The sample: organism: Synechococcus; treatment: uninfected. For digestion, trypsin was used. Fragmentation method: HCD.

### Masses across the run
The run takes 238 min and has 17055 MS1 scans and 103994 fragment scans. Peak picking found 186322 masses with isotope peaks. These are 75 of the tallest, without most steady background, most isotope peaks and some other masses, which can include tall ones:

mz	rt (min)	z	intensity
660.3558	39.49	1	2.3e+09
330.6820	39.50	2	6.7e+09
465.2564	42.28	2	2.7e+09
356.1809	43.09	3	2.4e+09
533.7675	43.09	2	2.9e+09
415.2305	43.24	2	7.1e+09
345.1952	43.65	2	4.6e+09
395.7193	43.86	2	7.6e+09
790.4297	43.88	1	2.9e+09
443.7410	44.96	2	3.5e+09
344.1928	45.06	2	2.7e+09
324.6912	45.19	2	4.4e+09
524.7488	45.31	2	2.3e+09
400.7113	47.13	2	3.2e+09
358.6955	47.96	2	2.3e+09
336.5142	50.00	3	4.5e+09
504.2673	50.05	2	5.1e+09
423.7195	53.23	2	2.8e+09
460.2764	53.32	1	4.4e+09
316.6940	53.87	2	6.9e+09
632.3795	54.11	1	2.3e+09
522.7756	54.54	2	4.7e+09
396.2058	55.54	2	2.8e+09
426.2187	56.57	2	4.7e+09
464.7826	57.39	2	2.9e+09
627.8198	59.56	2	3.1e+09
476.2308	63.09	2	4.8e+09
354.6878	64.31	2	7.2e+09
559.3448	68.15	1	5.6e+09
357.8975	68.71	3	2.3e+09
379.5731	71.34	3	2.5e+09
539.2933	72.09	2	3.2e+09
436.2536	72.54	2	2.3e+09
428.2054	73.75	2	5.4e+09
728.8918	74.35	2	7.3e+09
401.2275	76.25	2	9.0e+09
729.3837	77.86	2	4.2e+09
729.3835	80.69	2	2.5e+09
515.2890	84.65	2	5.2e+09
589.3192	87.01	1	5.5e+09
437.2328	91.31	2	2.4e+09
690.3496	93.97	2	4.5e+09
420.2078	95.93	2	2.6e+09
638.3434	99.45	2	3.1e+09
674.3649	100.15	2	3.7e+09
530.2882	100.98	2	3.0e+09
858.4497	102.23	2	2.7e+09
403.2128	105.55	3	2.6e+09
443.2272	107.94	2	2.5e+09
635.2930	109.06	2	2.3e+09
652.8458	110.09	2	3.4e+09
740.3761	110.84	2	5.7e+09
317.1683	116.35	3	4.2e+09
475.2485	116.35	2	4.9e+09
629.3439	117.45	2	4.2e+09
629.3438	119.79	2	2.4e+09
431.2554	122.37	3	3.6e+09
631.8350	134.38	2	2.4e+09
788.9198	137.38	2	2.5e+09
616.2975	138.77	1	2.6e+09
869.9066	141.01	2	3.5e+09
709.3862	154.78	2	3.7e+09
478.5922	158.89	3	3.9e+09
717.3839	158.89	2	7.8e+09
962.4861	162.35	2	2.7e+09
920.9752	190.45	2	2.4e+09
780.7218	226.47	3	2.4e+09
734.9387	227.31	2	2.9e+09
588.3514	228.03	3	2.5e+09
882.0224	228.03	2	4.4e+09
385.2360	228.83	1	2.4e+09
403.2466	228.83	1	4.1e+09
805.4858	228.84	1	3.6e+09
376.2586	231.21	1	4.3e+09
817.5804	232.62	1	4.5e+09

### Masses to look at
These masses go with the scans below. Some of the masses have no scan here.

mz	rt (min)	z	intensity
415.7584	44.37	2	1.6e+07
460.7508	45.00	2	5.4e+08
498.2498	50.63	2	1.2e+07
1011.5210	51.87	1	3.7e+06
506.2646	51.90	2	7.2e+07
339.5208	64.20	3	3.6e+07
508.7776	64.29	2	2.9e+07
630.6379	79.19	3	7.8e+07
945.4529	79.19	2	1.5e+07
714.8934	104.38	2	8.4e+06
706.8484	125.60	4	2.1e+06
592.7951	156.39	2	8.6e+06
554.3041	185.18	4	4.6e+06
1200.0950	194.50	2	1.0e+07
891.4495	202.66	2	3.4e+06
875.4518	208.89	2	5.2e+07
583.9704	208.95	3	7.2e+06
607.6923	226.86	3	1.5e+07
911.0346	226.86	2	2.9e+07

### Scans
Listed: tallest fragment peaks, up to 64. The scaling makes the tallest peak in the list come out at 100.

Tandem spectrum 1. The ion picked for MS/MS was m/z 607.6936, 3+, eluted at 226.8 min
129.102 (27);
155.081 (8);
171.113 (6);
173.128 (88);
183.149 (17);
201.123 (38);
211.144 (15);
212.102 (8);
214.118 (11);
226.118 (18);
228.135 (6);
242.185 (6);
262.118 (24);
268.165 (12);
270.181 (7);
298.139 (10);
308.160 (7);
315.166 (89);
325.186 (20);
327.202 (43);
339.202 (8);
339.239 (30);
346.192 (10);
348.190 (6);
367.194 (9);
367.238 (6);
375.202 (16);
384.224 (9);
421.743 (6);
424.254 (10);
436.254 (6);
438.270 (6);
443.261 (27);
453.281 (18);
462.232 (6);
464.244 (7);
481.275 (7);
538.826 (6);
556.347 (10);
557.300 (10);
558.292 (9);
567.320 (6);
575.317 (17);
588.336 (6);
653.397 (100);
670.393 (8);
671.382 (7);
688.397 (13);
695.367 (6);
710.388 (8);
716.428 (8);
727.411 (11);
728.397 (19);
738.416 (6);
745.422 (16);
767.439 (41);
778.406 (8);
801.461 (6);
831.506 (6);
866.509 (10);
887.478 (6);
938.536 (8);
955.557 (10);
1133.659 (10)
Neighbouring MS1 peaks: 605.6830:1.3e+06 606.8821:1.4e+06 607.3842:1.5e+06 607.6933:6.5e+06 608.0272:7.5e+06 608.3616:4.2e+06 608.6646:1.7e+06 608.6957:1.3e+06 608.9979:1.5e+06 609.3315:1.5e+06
Possible identities: {"TVFNLLGPLVNPLKPQA": "99%"}
Explained peaks:
* 315.17 = y_3
* 443.26 = y_4
* 556.35 = y_5
* 653.40 = y_6
* 327.20 = y_6++
* 767.44 = y_7
* 384.22 = y_7++
* 866.51 = y_8
* 538.83 = y_10++
* 1133.66 = y_11
* 201.12 = b_2
* 348.19 = b_3
* 462.23 = b_4
* 575.32 = b_5
* 688.40 = b_6
* 745.42 = b_7
* 955.56 = b_9
* 298.14 = y_3-NH3
* 558.29 = b_5-NH3
* 670.39 = b_6-H2O
* 671.38 = b_6-NH3
* 727.41 = b_7-H2O
* 728.40 = b_7-NH3
* 938.54 = b_9-NH3
* 173.13 = a_2
* 155.08 = int(GP)
* 171.11 = int(LG)
* 183.15 = int(PL-CO)
* 211.14 = int(PL)
* 212.10 = int(NP)
* 214.12 = int(VN)
* 226.12 = int(PQ)
* 228.14 = int(NL)
* 242.19 = int(LK)
* 262.12 = int(FN)
* 268.17 = int(LGP)
* 325.19 = int(NPL)
* 339.24 = int(PLK)
* 375.20 = int(FNL)
* 424.25 = int(PLVN)
* 453.28 = int(NPLK)

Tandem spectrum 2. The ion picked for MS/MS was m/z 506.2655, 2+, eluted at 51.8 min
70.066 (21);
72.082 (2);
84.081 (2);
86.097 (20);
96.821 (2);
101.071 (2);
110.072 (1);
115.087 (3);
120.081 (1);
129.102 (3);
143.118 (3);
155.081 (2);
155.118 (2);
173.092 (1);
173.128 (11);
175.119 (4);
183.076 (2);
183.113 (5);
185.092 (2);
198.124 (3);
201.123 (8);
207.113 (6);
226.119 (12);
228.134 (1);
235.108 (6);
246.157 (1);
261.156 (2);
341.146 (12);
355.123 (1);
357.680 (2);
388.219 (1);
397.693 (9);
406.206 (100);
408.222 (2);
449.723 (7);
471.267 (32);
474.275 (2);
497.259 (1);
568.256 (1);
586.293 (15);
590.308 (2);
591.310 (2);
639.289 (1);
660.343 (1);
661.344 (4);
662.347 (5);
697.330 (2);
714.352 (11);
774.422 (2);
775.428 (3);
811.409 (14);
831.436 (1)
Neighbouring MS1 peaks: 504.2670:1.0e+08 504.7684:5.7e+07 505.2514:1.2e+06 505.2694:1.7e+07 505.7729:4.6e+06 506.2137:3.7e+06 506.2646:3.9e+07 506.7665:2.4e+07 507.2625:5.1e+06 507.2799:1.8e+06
Possible identities: {"LSPQDPQAR": "99%"}
Explained peaks:
* 175.12 = y_1
* 246.16 = y_2
* 471.27 = y_4
* 586.29 = y_5
* 714.35 = y_6
* 357.68 = y_6++
* 811.41 = y_7
* 406.21 = y_7++
* 449.72 = y_8++
* 201.12 = b_2
* 697.33 = y_6-NH3
* 397.69 = y_7-NH3++
* 183.11 = b_2-H2O
* 408.22 = b_4-H2O
* 173.13 = a_2
* 497.26 = prec-H2O++
* 185.09 = int(SP)
* 198.12 = int(PQ-CO)
* 226.12 = int(PQ)
* 341.15 = int(PQD)
* 70.07 = immonium P
* 86.10 = immonium L/I
* 101.07 = immonium Q

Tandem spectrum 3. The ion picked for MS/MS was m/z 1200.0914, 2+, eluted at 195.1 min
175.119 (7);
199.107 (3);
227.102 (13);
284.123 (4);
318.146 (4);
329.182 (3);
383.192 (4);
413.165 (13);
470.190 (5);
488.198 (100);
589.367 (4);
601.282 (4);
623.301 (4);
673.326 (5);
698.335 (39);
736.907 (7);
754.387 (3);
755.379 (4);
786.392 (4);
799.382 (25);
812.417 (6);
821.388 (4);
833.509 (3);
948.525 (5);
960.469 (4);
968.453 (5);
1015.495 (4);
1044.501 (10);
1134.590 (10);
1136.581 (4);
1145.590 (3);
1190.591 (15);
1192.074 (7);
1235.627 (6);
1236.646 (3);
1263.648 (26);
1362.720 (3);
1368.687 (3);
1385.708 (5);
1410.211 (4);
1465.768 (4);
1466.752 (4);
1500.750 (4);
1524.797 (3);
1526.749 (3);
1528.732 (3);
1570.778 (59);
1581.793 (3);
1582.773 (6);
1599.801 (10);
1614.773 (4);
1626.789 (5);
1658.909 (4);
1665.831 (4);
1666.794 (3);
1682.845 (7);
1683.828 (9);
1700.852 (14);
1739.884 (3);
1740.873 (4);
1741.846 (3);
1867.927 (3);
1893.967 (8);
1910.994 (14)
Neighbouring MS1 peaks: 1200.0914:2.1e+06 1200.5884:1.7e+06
Possible identities: not identified

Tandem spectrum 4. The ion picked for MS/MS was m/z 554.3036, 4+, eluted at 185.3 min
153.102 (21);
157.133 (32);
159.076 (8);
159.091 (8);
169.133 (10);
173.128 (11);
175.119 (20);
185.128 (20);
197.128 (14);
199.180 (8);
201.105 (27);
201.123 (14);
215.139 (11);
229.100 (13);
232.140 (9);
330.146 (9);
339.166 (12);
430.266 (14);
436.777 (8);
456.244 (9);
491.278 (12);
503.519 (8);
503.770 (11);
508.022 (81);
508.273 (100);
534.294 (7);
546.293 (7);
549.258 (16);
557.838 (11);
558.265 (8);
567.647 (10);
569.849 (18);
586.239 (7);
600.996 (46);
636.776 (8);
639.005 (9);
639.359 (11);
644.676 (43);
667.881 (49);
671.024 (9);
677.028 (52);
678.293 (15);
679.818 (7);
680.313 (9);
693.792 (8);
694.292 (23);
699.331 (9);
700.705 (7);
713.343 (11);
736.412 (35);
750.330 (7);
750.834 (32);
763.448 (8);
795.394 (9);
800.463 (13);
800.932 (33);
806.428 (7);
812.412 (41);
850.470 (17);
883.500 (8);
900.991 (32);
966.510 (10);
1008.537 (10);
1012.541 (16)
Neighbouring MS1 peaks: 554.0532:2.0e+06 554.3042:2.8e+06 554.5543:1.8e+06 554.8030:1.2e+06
Possible identities: {"LAPMTVEHGYLEFARPILR picked at isotope +1": "99%"}
Explained peaks:
* 175.12 = y_1
* 436.78 = y_7++
* 557.84 = y_9++
* 667.88 = y_11++
* 736.41 = y_12++
* 491.28 = y_12+++
* 800.93 = y_13++
* 534.29 = y_13+++
* 850.47 = y_14++
* 900.99 = y_15++
* 601.00 = y_15+++
* 966.51 = y_16++
* 644.68 = y_16+++
* 677.03 = y_17+++
* 508.02 = y_17++++
* 700.71 = y_18+++
* 185.13 = b_2
* 157.13 = a_2
* 330.15 = int(PMT)
* 508.27 = y_17++++ isotope

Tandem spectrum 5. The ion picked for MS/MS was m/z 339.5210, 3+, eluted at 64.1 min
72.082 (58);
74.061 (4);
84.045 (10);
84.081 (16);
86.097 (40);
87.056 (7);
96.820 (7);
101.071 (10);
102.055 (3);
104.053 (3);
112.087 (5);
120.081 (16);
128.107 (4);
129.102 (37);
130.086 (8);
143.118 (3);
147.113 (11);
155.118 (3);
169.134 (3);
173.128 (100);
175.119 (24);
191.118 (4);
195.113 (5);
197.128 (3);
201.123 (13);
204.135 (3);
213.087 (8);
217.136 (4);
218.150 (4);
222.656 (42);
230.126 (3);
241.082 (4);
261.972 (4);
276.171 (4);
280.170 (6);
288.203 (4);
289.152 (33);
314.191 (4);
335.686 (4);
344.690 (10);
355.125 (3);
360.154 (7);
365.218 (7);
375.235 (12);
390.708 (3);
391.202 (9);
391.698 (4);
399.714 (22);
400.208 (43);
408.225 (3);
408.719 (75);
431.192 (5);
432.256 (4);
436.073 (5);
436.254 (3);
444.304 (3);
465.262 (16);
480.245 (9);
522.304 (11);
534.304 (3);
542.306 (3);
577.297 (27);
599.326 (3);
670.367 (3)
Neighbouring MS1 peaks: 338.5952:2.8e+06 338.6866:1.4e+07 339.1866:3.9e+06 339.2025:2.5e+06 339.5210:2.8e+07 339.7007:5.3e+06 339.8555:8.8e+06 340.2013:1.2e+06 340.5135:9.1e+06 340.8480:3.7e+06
Possible identities: {"SLQEDLRR": "99%"}
Explained peaks:
* 175.12 = y_1
* 444.30 = y_3
* 222.66 = y_3++
* 280.17 = y_4++
* 344.69 = y_5++
* 408.72 = y_6++
* 465.26 = y_7++
* 201.12 = b_2
* 314.19 = y_2-NH3
* 542.31 = y_4-NH3
* 670.37 = y_5-H2O
* 335.69 = y_5-H2O++
* 399.71 = y_6-H2O++
* 400.21 = y_6-NH3++
* 173.13 = a_2
* 84.05 = immonium E-H2O
* 86.10 = immonium L/I
* 101.07 = immonium Q
* 102.06 = immonium E
* 112.09 = immonium R-NH3

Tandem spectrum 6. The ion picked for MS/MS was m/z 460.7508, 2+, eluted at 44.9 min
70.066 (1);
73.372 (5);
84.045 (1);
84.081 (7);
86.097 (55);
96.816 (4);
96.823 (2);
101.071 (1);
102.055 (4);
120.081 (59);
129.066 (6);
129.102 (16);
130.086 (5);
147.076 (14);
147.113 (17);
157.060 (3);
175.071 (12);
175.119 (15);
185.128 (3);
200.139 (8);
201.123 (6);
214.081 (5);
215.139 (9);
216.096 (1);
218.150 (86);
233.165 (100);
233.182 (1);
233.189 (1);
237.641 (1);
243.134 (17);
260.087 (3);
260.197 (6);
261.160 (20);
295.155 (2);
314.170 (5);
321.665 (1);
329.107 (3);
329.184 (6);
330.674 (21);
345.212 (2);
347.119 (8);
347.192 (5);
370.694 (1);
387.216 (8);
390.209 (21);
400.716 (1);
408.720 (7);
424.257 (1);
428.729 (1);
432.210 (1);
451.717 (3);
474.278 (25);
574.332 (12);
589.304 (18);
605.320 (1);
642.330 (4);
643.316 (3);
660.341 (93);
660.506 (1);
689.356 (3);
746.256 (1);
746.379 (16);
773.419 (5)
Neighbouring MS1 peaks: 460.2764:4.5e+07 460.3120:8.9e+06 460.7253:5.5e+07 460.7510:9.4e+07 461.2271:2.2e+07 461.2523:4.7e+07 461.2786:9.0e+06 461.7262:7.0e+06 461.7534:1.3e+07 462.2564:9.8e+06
Possible identities: unidentified
Some peaks fit a peptide that may have been co-isolated: SSGDLAGSAR/2 at m/z 460.73, with b_2 175.07, y_1 175.12, b_4 347.12, y_4 390.21, y_6 574.33, y_7 689.36, y_8 746.38

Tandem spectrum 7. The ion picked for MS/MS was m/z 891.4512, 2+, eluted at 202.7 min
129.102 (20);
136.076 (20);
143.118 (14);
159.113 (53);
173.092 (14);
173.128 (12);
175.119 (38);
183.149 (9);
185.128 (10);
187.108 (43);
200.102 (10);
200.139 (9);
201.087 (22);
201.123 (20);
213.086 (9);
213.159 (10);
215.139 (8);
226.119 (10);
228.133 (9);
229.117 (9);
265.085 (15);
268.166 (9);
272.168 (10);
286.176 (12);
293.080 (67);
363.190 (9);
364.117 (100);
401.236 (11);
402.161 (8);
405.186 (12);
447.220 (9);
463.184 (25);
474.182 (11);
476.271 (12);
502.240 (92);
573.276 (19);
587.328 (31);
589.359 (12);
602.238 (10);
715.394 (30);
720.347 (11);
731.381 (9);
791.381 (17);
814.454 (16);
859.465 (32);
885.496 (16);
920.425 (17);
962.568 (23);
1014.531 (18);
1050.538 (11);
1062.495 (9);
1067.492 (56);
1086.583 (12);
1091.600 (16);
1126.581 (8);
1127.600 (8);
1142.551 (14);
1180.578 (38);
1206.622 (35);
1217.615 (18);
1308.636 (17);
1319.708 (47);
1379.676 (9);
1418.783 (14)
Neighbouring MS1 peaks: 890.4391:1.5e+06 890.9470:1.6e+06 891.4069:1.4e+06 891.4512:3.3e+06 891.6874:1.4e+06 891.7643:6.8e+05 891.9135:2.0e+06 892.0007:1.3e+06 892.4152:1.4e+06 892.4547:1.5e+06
Possible identities: {"M(diox)EAVLDEPYILLTDK": "85%"}
Explained peaks:
* 363.19 = y_3
* 476.27 = y_4
* 589.36 = y_5
* 962.57 = y_8
* 1091.60 = y_9
* 1206.62 = y_10
* 1319.71 = y_11
* 1418.78 = y_12
* 293.08 = b_2
* 364.12 = b_3
* 463.18 = b_4
* 129.10 = y_1-H2O
* 265.09 = a_2
* 136.08 = immonium Y

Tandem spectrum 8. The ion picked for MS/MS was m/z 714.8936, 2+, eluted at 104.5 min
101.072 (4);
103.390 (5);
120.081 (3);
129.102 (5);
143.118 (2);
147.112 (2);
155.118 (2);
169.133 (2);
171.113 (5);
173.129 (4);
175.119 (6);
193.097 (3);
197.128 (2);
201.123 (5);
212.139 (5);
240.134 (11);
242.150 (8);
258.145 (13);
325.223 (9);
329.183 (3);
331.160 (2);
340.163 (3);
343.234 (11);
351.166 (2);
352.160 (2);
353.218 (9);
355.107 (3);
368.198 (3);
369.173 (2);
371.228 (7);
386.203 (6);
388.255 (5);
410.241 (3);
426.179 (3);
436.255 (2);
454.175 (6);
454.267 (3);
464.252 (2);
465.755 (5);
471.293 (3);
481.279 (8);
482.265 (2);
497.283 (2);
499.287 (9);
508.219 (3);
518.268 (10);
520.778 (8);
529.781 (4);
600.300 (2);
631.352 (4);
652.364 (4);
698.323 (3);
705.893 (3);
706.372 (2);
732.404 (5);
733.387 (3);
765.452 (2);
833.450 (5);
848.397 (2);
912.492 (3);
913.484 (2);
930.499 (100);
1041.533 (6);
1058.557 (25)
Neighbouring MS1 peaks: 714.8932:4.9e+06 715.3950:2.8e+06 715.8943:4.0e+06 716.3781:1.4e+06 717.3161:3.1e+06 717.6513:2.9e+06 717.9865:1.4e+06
Possible identities: {"LGSIQPTTLGQASR": "99%"}
Explained peaks:
* 175.12 = y_1
* 518.27 = y_5
* 631.35 = y_6
* 732.40 = y_7
* 833.45 = y_8
* 930.50 = y_9
* 465.76 = y_9++
* 1058.56 = y_10
* 529.78 = y_10++
* 171.11 = b_2
* 258.15 = b_3
* 371.23 = b_4
* 499.29 = b_5
* 912.49 = y_9-H2O
* 1041.53 = y_10-NH3
* 520.78 = y_10-H2O++
* 240.13 = b_3-H2O
* 353.22 = b_4-H2O
* 481.28 = b_5-H2O
* 482.27 = b_5-NH3
* 143.12 = a_2
* 343.23 = a_4
* 471.29 = a_5
* 705.89 = prec-H2O++
* 173.13 = int(SI-CO)
* 201.12 = int(SI)
* 242.15 = int(IQ)
* 329.18 = int(SIQ)
* 386.20 = int(GSIQ)
* 101.07 = immonium Q

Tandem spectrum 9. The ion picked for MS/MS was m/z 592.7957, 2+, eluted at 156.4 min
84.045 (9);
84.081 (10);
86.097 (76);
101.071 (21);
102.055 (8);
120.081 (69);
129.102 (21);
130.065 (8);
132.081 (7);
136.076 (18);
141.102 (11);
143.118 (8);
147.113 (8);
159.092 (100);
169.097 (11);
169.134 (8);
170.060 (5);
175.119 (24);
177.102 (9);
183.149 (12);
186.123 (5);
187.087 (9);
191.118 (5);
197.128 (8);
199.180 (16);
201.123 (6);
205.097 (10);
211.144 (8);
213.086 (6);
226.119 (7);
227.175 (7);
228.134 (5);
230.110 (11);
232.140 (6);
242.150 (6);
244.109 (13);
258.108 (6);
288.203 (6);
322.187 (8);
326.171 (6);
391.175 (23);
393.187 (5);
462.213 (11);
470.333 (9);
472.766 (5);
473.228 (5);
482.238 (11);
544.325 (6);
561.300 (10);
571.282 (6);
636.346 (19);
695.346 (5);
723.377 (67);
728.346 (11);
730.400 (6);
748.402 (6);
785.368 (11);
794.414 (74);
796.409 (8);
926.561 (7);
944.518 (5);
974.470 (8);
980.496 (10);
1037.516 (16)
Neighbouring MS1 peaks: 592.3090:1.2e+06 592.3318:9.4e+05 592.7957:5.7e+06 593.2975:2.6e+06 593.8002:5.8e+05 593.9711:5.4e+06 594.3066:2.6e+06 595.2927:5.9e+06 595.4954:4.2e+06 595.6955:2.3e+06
Possible identities: {"FGWASSQVFR": "99%"}
Explained peaks:
* 175.12 = y_1
* 322.19 = y_2
* 636.35 = y_5
* 723.38 = y_6
* 794.41 = y_7
* 980.50 = y_8
* 1037.52 = y_9
* 205.10 = b_2
* 391.18 = b_3
* 462.21 = b_4
* 482.24 = y_8-NH3++
* 187.09 = b_2-H2O
* 177.10 = a_2
* 228.13 = int(QV)
* 244.11 = int(GW)
* 84.05 = immonium Q-NH3
* 101.07 = immonium Q
* 120.08 = immonium F
* 159.09 = immonium W

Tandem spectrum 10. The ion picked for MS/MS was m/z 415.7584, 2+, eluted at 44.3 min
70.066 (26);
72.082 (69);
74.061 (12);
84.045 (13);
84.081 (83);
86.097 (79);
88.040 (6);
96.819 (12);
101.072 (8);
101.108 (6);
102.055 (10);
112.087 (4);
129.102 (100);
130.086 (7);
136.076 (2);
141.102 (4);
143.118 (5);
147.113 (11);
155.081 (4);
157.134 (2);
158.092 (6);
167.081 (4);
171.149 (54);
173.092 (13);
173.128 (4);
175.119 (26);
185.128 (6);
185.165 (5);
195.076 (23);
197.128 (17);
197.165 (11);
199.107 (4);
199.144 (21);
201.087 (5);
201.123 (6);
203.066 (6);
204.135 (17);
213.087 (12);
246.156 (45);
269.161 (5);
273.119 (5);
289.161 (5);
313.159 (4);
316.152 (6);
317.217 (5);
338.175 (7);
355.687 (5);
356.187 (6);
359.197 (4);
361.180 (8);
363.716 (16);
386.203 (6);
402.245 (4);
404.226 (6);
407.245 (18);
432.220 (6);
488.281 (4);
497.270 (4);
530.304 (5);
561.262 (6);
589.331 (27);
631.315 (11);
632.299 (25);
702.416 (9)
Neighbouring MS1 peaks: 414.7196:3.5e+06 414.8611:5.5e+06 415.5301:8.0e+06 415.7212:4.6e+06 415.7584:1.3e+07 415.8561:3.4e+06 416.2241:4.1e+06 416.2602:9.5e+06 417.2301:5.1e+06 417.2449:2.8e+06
Possible identities: {"KITGNIGK": "99%"}
Explained peaks:
* 147.11 = y_1
* 204.14 = y_2
* 317.22 = y_3
* 488.28 = y_5
* 589.33 = y_6
* 702.42 = y_7
* 129.10 = y_1-H2O
* 130.09 = y_1-NH3
* 497.27 = b_5-NH3
* 101.11 = a_1
* 407.25 = prec-NH3++
* 74.06 = immonium T
* 84.08 = immonium K-NH3
* 86.10 = immonium L/I

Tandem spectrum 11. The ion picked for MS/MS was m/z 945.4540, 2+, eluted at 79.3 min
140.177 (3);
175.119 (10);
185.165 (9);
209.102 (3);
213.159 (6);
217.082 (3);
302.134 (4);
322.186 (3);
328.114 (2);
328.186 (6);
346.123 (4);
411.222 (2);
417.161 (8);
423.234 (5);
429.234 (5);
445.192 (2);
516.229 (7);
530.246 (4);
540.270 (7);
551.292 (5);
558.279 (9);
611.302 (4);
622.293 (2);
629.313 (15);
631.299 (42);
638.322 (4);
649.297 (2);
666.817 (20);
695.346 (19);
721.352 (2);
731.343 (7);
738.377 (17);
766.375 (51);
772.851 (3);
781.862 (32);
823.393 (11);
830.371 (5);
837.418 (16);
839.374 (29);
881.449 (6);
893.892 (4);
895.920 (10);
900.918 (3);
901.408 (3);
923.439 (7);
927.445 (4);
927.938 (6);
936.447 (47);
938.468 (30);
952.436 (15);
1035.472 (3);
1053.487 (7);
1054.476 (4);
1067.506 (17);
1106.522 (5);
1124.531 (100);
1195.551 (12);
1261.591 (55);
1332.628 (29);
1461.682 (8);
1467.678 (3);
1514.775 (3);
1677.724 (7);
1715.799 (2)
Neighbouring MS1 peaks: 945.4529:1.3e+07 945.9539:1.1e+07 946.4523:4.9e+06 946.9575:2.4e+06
Possible identities: {"VIDTEAHGETAAGSQTFR": "99%"}
Explained peaks:
* 175.12 = y_1
* 322.19 = y_2
* 423.23 = y_3
* 551.29 = y_4
* 638.32 = y_5
* 695.35 = y_6
* 837.42 = y_8
* 938.47 = y_9
* 1067.51 = y_10
* 1261.59 = y_12
* 631.30 = y_12++
* 1332.63 = y_13
* 666.82 = y_13++
* 1461.68 = y_14
* 731.34 = y_14++
* 781.86 = y_15++
* 1677.72 = y_16
* 839.37 = y_16++
* 895.92 = y_17++
* 213.16 = b_2
* 328.19 = b_3
* 429.23 = b_4
* 558.28 = b_5
* 629.31 = b_6
* 766.38 = b_7
* 823.39 = b_8
* 952.44 = b_9
* 1053.49 = b_10
* 1124.53 = b_11
* 1195.55 = b_12
* 1467.68 = b_15
* 1715.80 = b_17
* 622.29 = y_12-H2O++
* 772.85 = y_15-H2O++
* 830.37 = y_16-H2O++
* 411.22 = b_4-H2O
* 540.27 = b_5-H2O
* 611.30 = b_6-H2O
* 1035.47 = b_10-H2O
* 1106.52 = b_11-H2O
* 185.17 = a_2
* 738.38 = a_7
* 936.45 = prec-H2O++
* 209.10 = int(AH)
* 217.08 = int(DT)
* 302.13 = int(TEA)
* 328.11 = int(DTE-H2O)
* 346.12 = int(DTE)
* 417.16 = int(DTEA)

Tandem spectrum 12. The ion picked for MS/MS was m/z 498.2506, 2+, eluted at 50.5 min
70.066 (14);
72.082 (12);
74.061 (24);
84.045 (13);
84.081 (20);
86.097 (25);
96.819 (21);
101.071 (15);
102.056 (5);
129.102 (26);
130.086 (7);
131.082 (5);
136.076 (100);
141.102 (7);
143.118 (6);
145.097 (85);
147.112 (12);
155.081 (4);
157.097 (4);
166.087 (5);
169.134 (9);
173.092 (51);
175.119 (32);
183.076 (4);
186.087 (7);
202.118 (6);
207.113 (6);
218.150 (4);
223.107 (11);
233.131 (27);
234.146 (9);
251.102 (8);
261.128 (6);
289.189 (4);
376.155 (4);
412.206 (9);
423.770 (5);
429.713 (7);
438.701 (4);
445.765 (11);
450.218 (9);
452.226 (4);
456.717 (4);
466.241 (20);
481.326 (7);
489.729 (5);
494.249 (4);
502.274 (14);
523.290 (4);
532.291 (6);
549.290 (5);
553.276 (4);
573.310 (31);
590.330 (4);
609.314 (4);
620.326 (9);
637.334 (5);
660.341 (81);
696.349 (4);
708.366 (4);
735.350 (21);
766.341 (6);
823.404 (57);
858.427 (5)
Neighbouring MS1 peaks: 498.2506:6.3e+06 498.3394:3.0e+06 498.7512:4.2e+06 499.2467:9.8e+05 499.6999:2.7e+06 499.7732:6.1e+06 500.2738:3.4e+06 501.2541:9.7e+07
Possible identities: {"TAYSANNVR": "99%"}
Explained peaks:
* 175.12 = y_1
* 502.27 = y_4
* 573.31 = y_5
* 660.34 = y_6
* 823.40 = y_7
* 412.21 = y_7++
* 173.09 = b_2
* 155.08 = b_2-H2O
* 74.06 = a_1
* 145.10 = a_2
* 186.09 = int(AN)
* 223.11 = int(YS-CO)
* 251.10 = int(YS)
* 72.08 = immonium V
* 136.08 = immonium Y

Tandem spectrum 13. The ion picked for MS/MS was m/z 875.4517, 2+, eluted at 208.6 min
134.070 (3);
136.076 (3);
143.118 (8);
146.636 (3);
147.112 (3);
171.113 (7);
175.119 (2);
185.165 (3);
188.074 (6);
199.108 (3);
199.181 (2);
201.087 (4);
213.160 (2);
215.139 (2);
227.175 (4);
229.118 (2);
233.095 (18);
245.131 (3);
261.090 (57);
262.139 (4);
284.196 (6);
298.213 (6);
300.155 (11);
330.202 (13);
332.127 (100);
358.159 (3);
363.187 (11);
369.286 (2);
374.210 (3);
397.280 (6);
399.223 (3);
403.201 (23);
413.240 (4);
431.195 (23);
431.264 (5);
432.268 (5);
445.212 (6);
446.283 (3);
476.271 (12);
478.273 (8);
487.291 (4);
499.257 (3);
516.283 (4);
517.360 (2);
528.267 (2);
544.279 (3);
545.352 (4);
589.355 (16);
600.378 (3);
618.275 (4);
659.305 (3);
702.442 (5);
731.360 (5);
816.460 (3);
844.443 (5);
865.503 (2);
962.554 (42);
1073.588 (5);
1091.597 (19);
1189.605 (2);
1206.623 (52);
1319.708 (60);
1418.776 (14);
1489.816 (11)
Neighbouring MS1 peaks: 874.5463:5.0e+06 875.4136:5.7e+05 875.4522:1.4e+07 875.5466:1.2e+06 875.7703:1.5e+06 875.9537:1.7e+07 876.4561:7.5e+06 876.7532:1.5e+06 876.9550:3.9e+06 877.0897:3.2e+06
Against scan 7, the neutral mass is about 32.00 Da lighter. The peaks in common include scan 7's y_3, y_4, y_5, y_8, y_9, y_10, y_11 and y_12. Moved by the same mass: scan 7's b_3 to 332.13, b_4 to 431.20.
Possible identities: {"MEAVLDEPYILLTDK": "99%"}
Explained peaks:
* 147.11 = y_1
* 262.14 = y_2
* 363.19 = y_3
* 476.27 = y_4
* 589.36 = y_5
* 702.44 = y_6
* 865.50 = y_7
* 962.55 = y_8
* 1091.60 = y_9
* 1206.62 = y_10
* 1319.71 = y_11
* 1418.78 = y_12
* 1489.82 = y_13
* 261.09 = b_2
* 332.13 = b_3
* 431.20 = b_4
* 544.28 = b_5
* 659.31 = b_6
* 1073.59 = y_9-H2O
* 1189.61 = y_10-NH3
* 233.10 = a_2
* 403.20 = a_4
* 516.28 = a_5
* 143.12 = int(AV-CO)
* 171.11 = int(AV)
* 185.17 = int(VL-CO)
* 199.18 = int(IL-CO)
* 201.09 = int(EA)
* 213.16 = int(VL)
* 215.14 = int(LT)
* 227.18 = int(IL)
* 229.12 = int(LD)
* 284.20 = int(AVL)
* 300.16 = int(EAV)
* 358.16 = int(LDE)
* 374.21 = int(PYI)
* 399.22 = int(AVLD)
* 413.24 = int(EAVL)
* 487.29 = int(PYIL)
* 600.38 = int(PYILL)
* 136.08 = immonium Y

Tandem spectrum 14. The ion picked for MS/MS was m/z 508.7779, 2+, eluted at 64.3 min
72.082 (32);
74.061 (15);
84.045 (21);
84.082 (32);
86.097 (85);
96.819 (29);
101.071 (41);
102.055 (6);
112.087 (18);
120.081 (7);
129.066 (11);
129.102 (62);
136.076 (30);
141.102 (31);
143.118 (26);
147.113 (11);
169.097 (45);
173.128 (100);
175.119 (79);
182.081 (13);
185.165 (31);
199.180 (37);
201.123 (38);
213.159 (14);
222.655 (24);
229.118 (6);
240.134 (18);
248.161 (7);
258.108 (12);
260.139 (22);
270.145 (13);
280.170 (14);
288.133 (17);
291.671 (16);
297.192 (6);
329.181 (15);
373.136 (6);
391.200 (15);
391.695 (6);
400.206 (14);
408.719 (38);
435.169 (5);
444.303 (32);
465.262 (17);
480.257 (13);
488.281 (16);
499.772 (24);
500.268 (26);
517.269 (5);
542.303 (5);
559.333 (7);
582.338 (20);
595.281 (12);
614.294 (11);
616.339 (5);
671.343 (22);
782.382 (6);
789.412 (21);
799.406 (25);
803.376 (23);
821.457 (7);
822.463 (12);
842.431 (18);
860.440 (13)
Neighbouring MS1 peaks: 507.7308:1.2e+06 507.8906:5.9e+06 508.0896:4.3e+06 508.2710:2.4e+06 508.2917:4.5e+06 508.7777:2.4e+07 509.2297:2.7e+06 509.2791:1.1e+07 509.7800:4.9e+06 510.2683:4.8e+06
The same neutral mass as scan 5, in a different charge state and at about the same time. Recurring here: that scan's b_2, y_1, y_3, y_4++, y_6++ and y_7++.
Possible identities: {"SLQEDLRR": "95%"}
Explained peaks:
* 175.12 = y_1
* 444.30 = y_3
* 559.33 = y_4
* 280.17 = y_4++
* 408.72 = y_6++
* 465.26 = y_7++
* 201.12 = b_2
* 329.18 = b_3
* 842.43 = b_7
* 542.30 = y_4-NH3
* 671.34 = y_5-NH3
* 799.41 = y_6-NH3
* 400.21 = y_6-NH3++
* 173.13 = a_2
* 499.77 = prec-H2O++
* 500.27 = prec-NH3++
* 373.14 = int(QED)
* 84.05 = immonium E-H2O
* 86.10 = immonium L/I
* 101.07 = immonium Q
* 102.06 = immonium E
* 112.09 = immonium R-NH3

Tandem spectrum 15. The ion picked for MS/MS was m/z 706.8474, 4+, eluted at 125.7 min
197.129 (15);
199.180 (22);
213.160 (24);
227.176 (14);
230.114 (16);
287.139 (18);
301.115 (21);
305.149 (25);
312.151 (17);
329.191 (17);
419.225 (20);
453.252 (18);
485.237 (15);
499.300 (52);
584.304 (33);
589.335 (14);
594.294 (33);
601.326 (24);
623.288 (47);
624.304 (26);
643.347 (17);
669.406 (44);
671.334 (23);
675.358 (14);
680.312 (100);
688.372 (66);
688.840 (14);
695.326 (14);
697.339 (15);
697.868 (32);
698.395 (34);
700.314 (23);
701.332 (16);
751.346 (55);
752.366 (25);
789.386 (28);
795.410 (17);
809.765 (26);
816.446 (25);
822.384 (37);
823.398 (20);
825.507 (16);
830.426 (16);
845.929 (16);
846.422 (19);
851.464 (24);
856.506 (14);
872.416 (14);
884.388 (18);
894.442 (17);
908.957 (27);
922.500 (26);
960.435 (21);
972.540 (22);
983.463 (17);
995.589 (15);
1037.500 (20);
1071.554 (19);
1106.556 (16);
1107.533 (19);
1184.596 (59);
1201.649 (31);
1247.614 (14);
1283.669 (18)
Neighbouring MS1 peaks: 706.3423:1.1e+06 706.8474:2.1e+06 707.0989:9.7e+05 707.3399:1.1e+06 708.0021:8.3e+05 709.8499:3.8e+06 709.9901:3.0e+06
Possible identities: {"K(cam)GLAASSQNEYKENLC(cam)SAM(ox)GIGIGPR": "10%", "KGLAASSQNEYK(cam)ENLC(cam)SAM(ox)GIGIGPR": "10%", "(cam)-KGLAASSQNEYKENLC(cam)SAM(ox)GIGIGPR": "5%"}
Explained peaks (top candidate):
* 329.19 = y_3
* 499.30 = y_5
* 669.41 = y_7
* 816.45 = y_8
* 1247.61 = y_12
* 624.30 = y_12++
* 789.39 = b_14++
* 845.93 = b_15++
* 960.44 = b_17-H2O++

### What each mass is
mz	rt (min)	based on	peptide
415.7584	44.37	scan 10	KITGNIGK
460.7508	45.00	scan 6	unassigned
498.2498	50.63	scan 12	TAYSANNVR
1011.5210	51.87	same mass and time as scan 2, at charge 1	LSPQDPQAR
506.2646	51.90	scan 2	LSPQDPQAR
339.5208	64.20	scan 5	SLQEDLRR
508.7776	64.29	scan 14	SLQEDLRR
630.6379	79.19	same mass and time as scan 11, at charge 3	VIDTEAHGETAAGSQTFR
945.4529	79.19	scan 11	VIDTEAHGETAAGSQTFR
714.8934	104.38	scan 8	LGSIQPTTLGQASR
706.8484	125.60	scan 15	K(cam)GLAASSQNEYKENLC(cam)SAM(ox)GIGIGPR (only a guess)
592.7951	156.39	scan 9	FGWASSQVFR
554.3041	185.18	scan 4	LAPMTVEHGYLEFARPILR picked at isotope +1
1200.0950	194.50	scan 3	unassigned
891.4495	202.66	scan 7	M(diox)EAVLDEPYILLTDK
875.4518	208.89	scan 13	MEAVLDEPYILLTDK
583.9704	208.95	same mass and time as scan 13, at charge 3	MEAVLDEPYILLTDK
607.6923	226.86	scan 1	TVFNLLGPLVNPLKPQA
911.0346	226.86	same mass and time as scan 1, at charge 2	TVFNLLGPLVNPLKPQA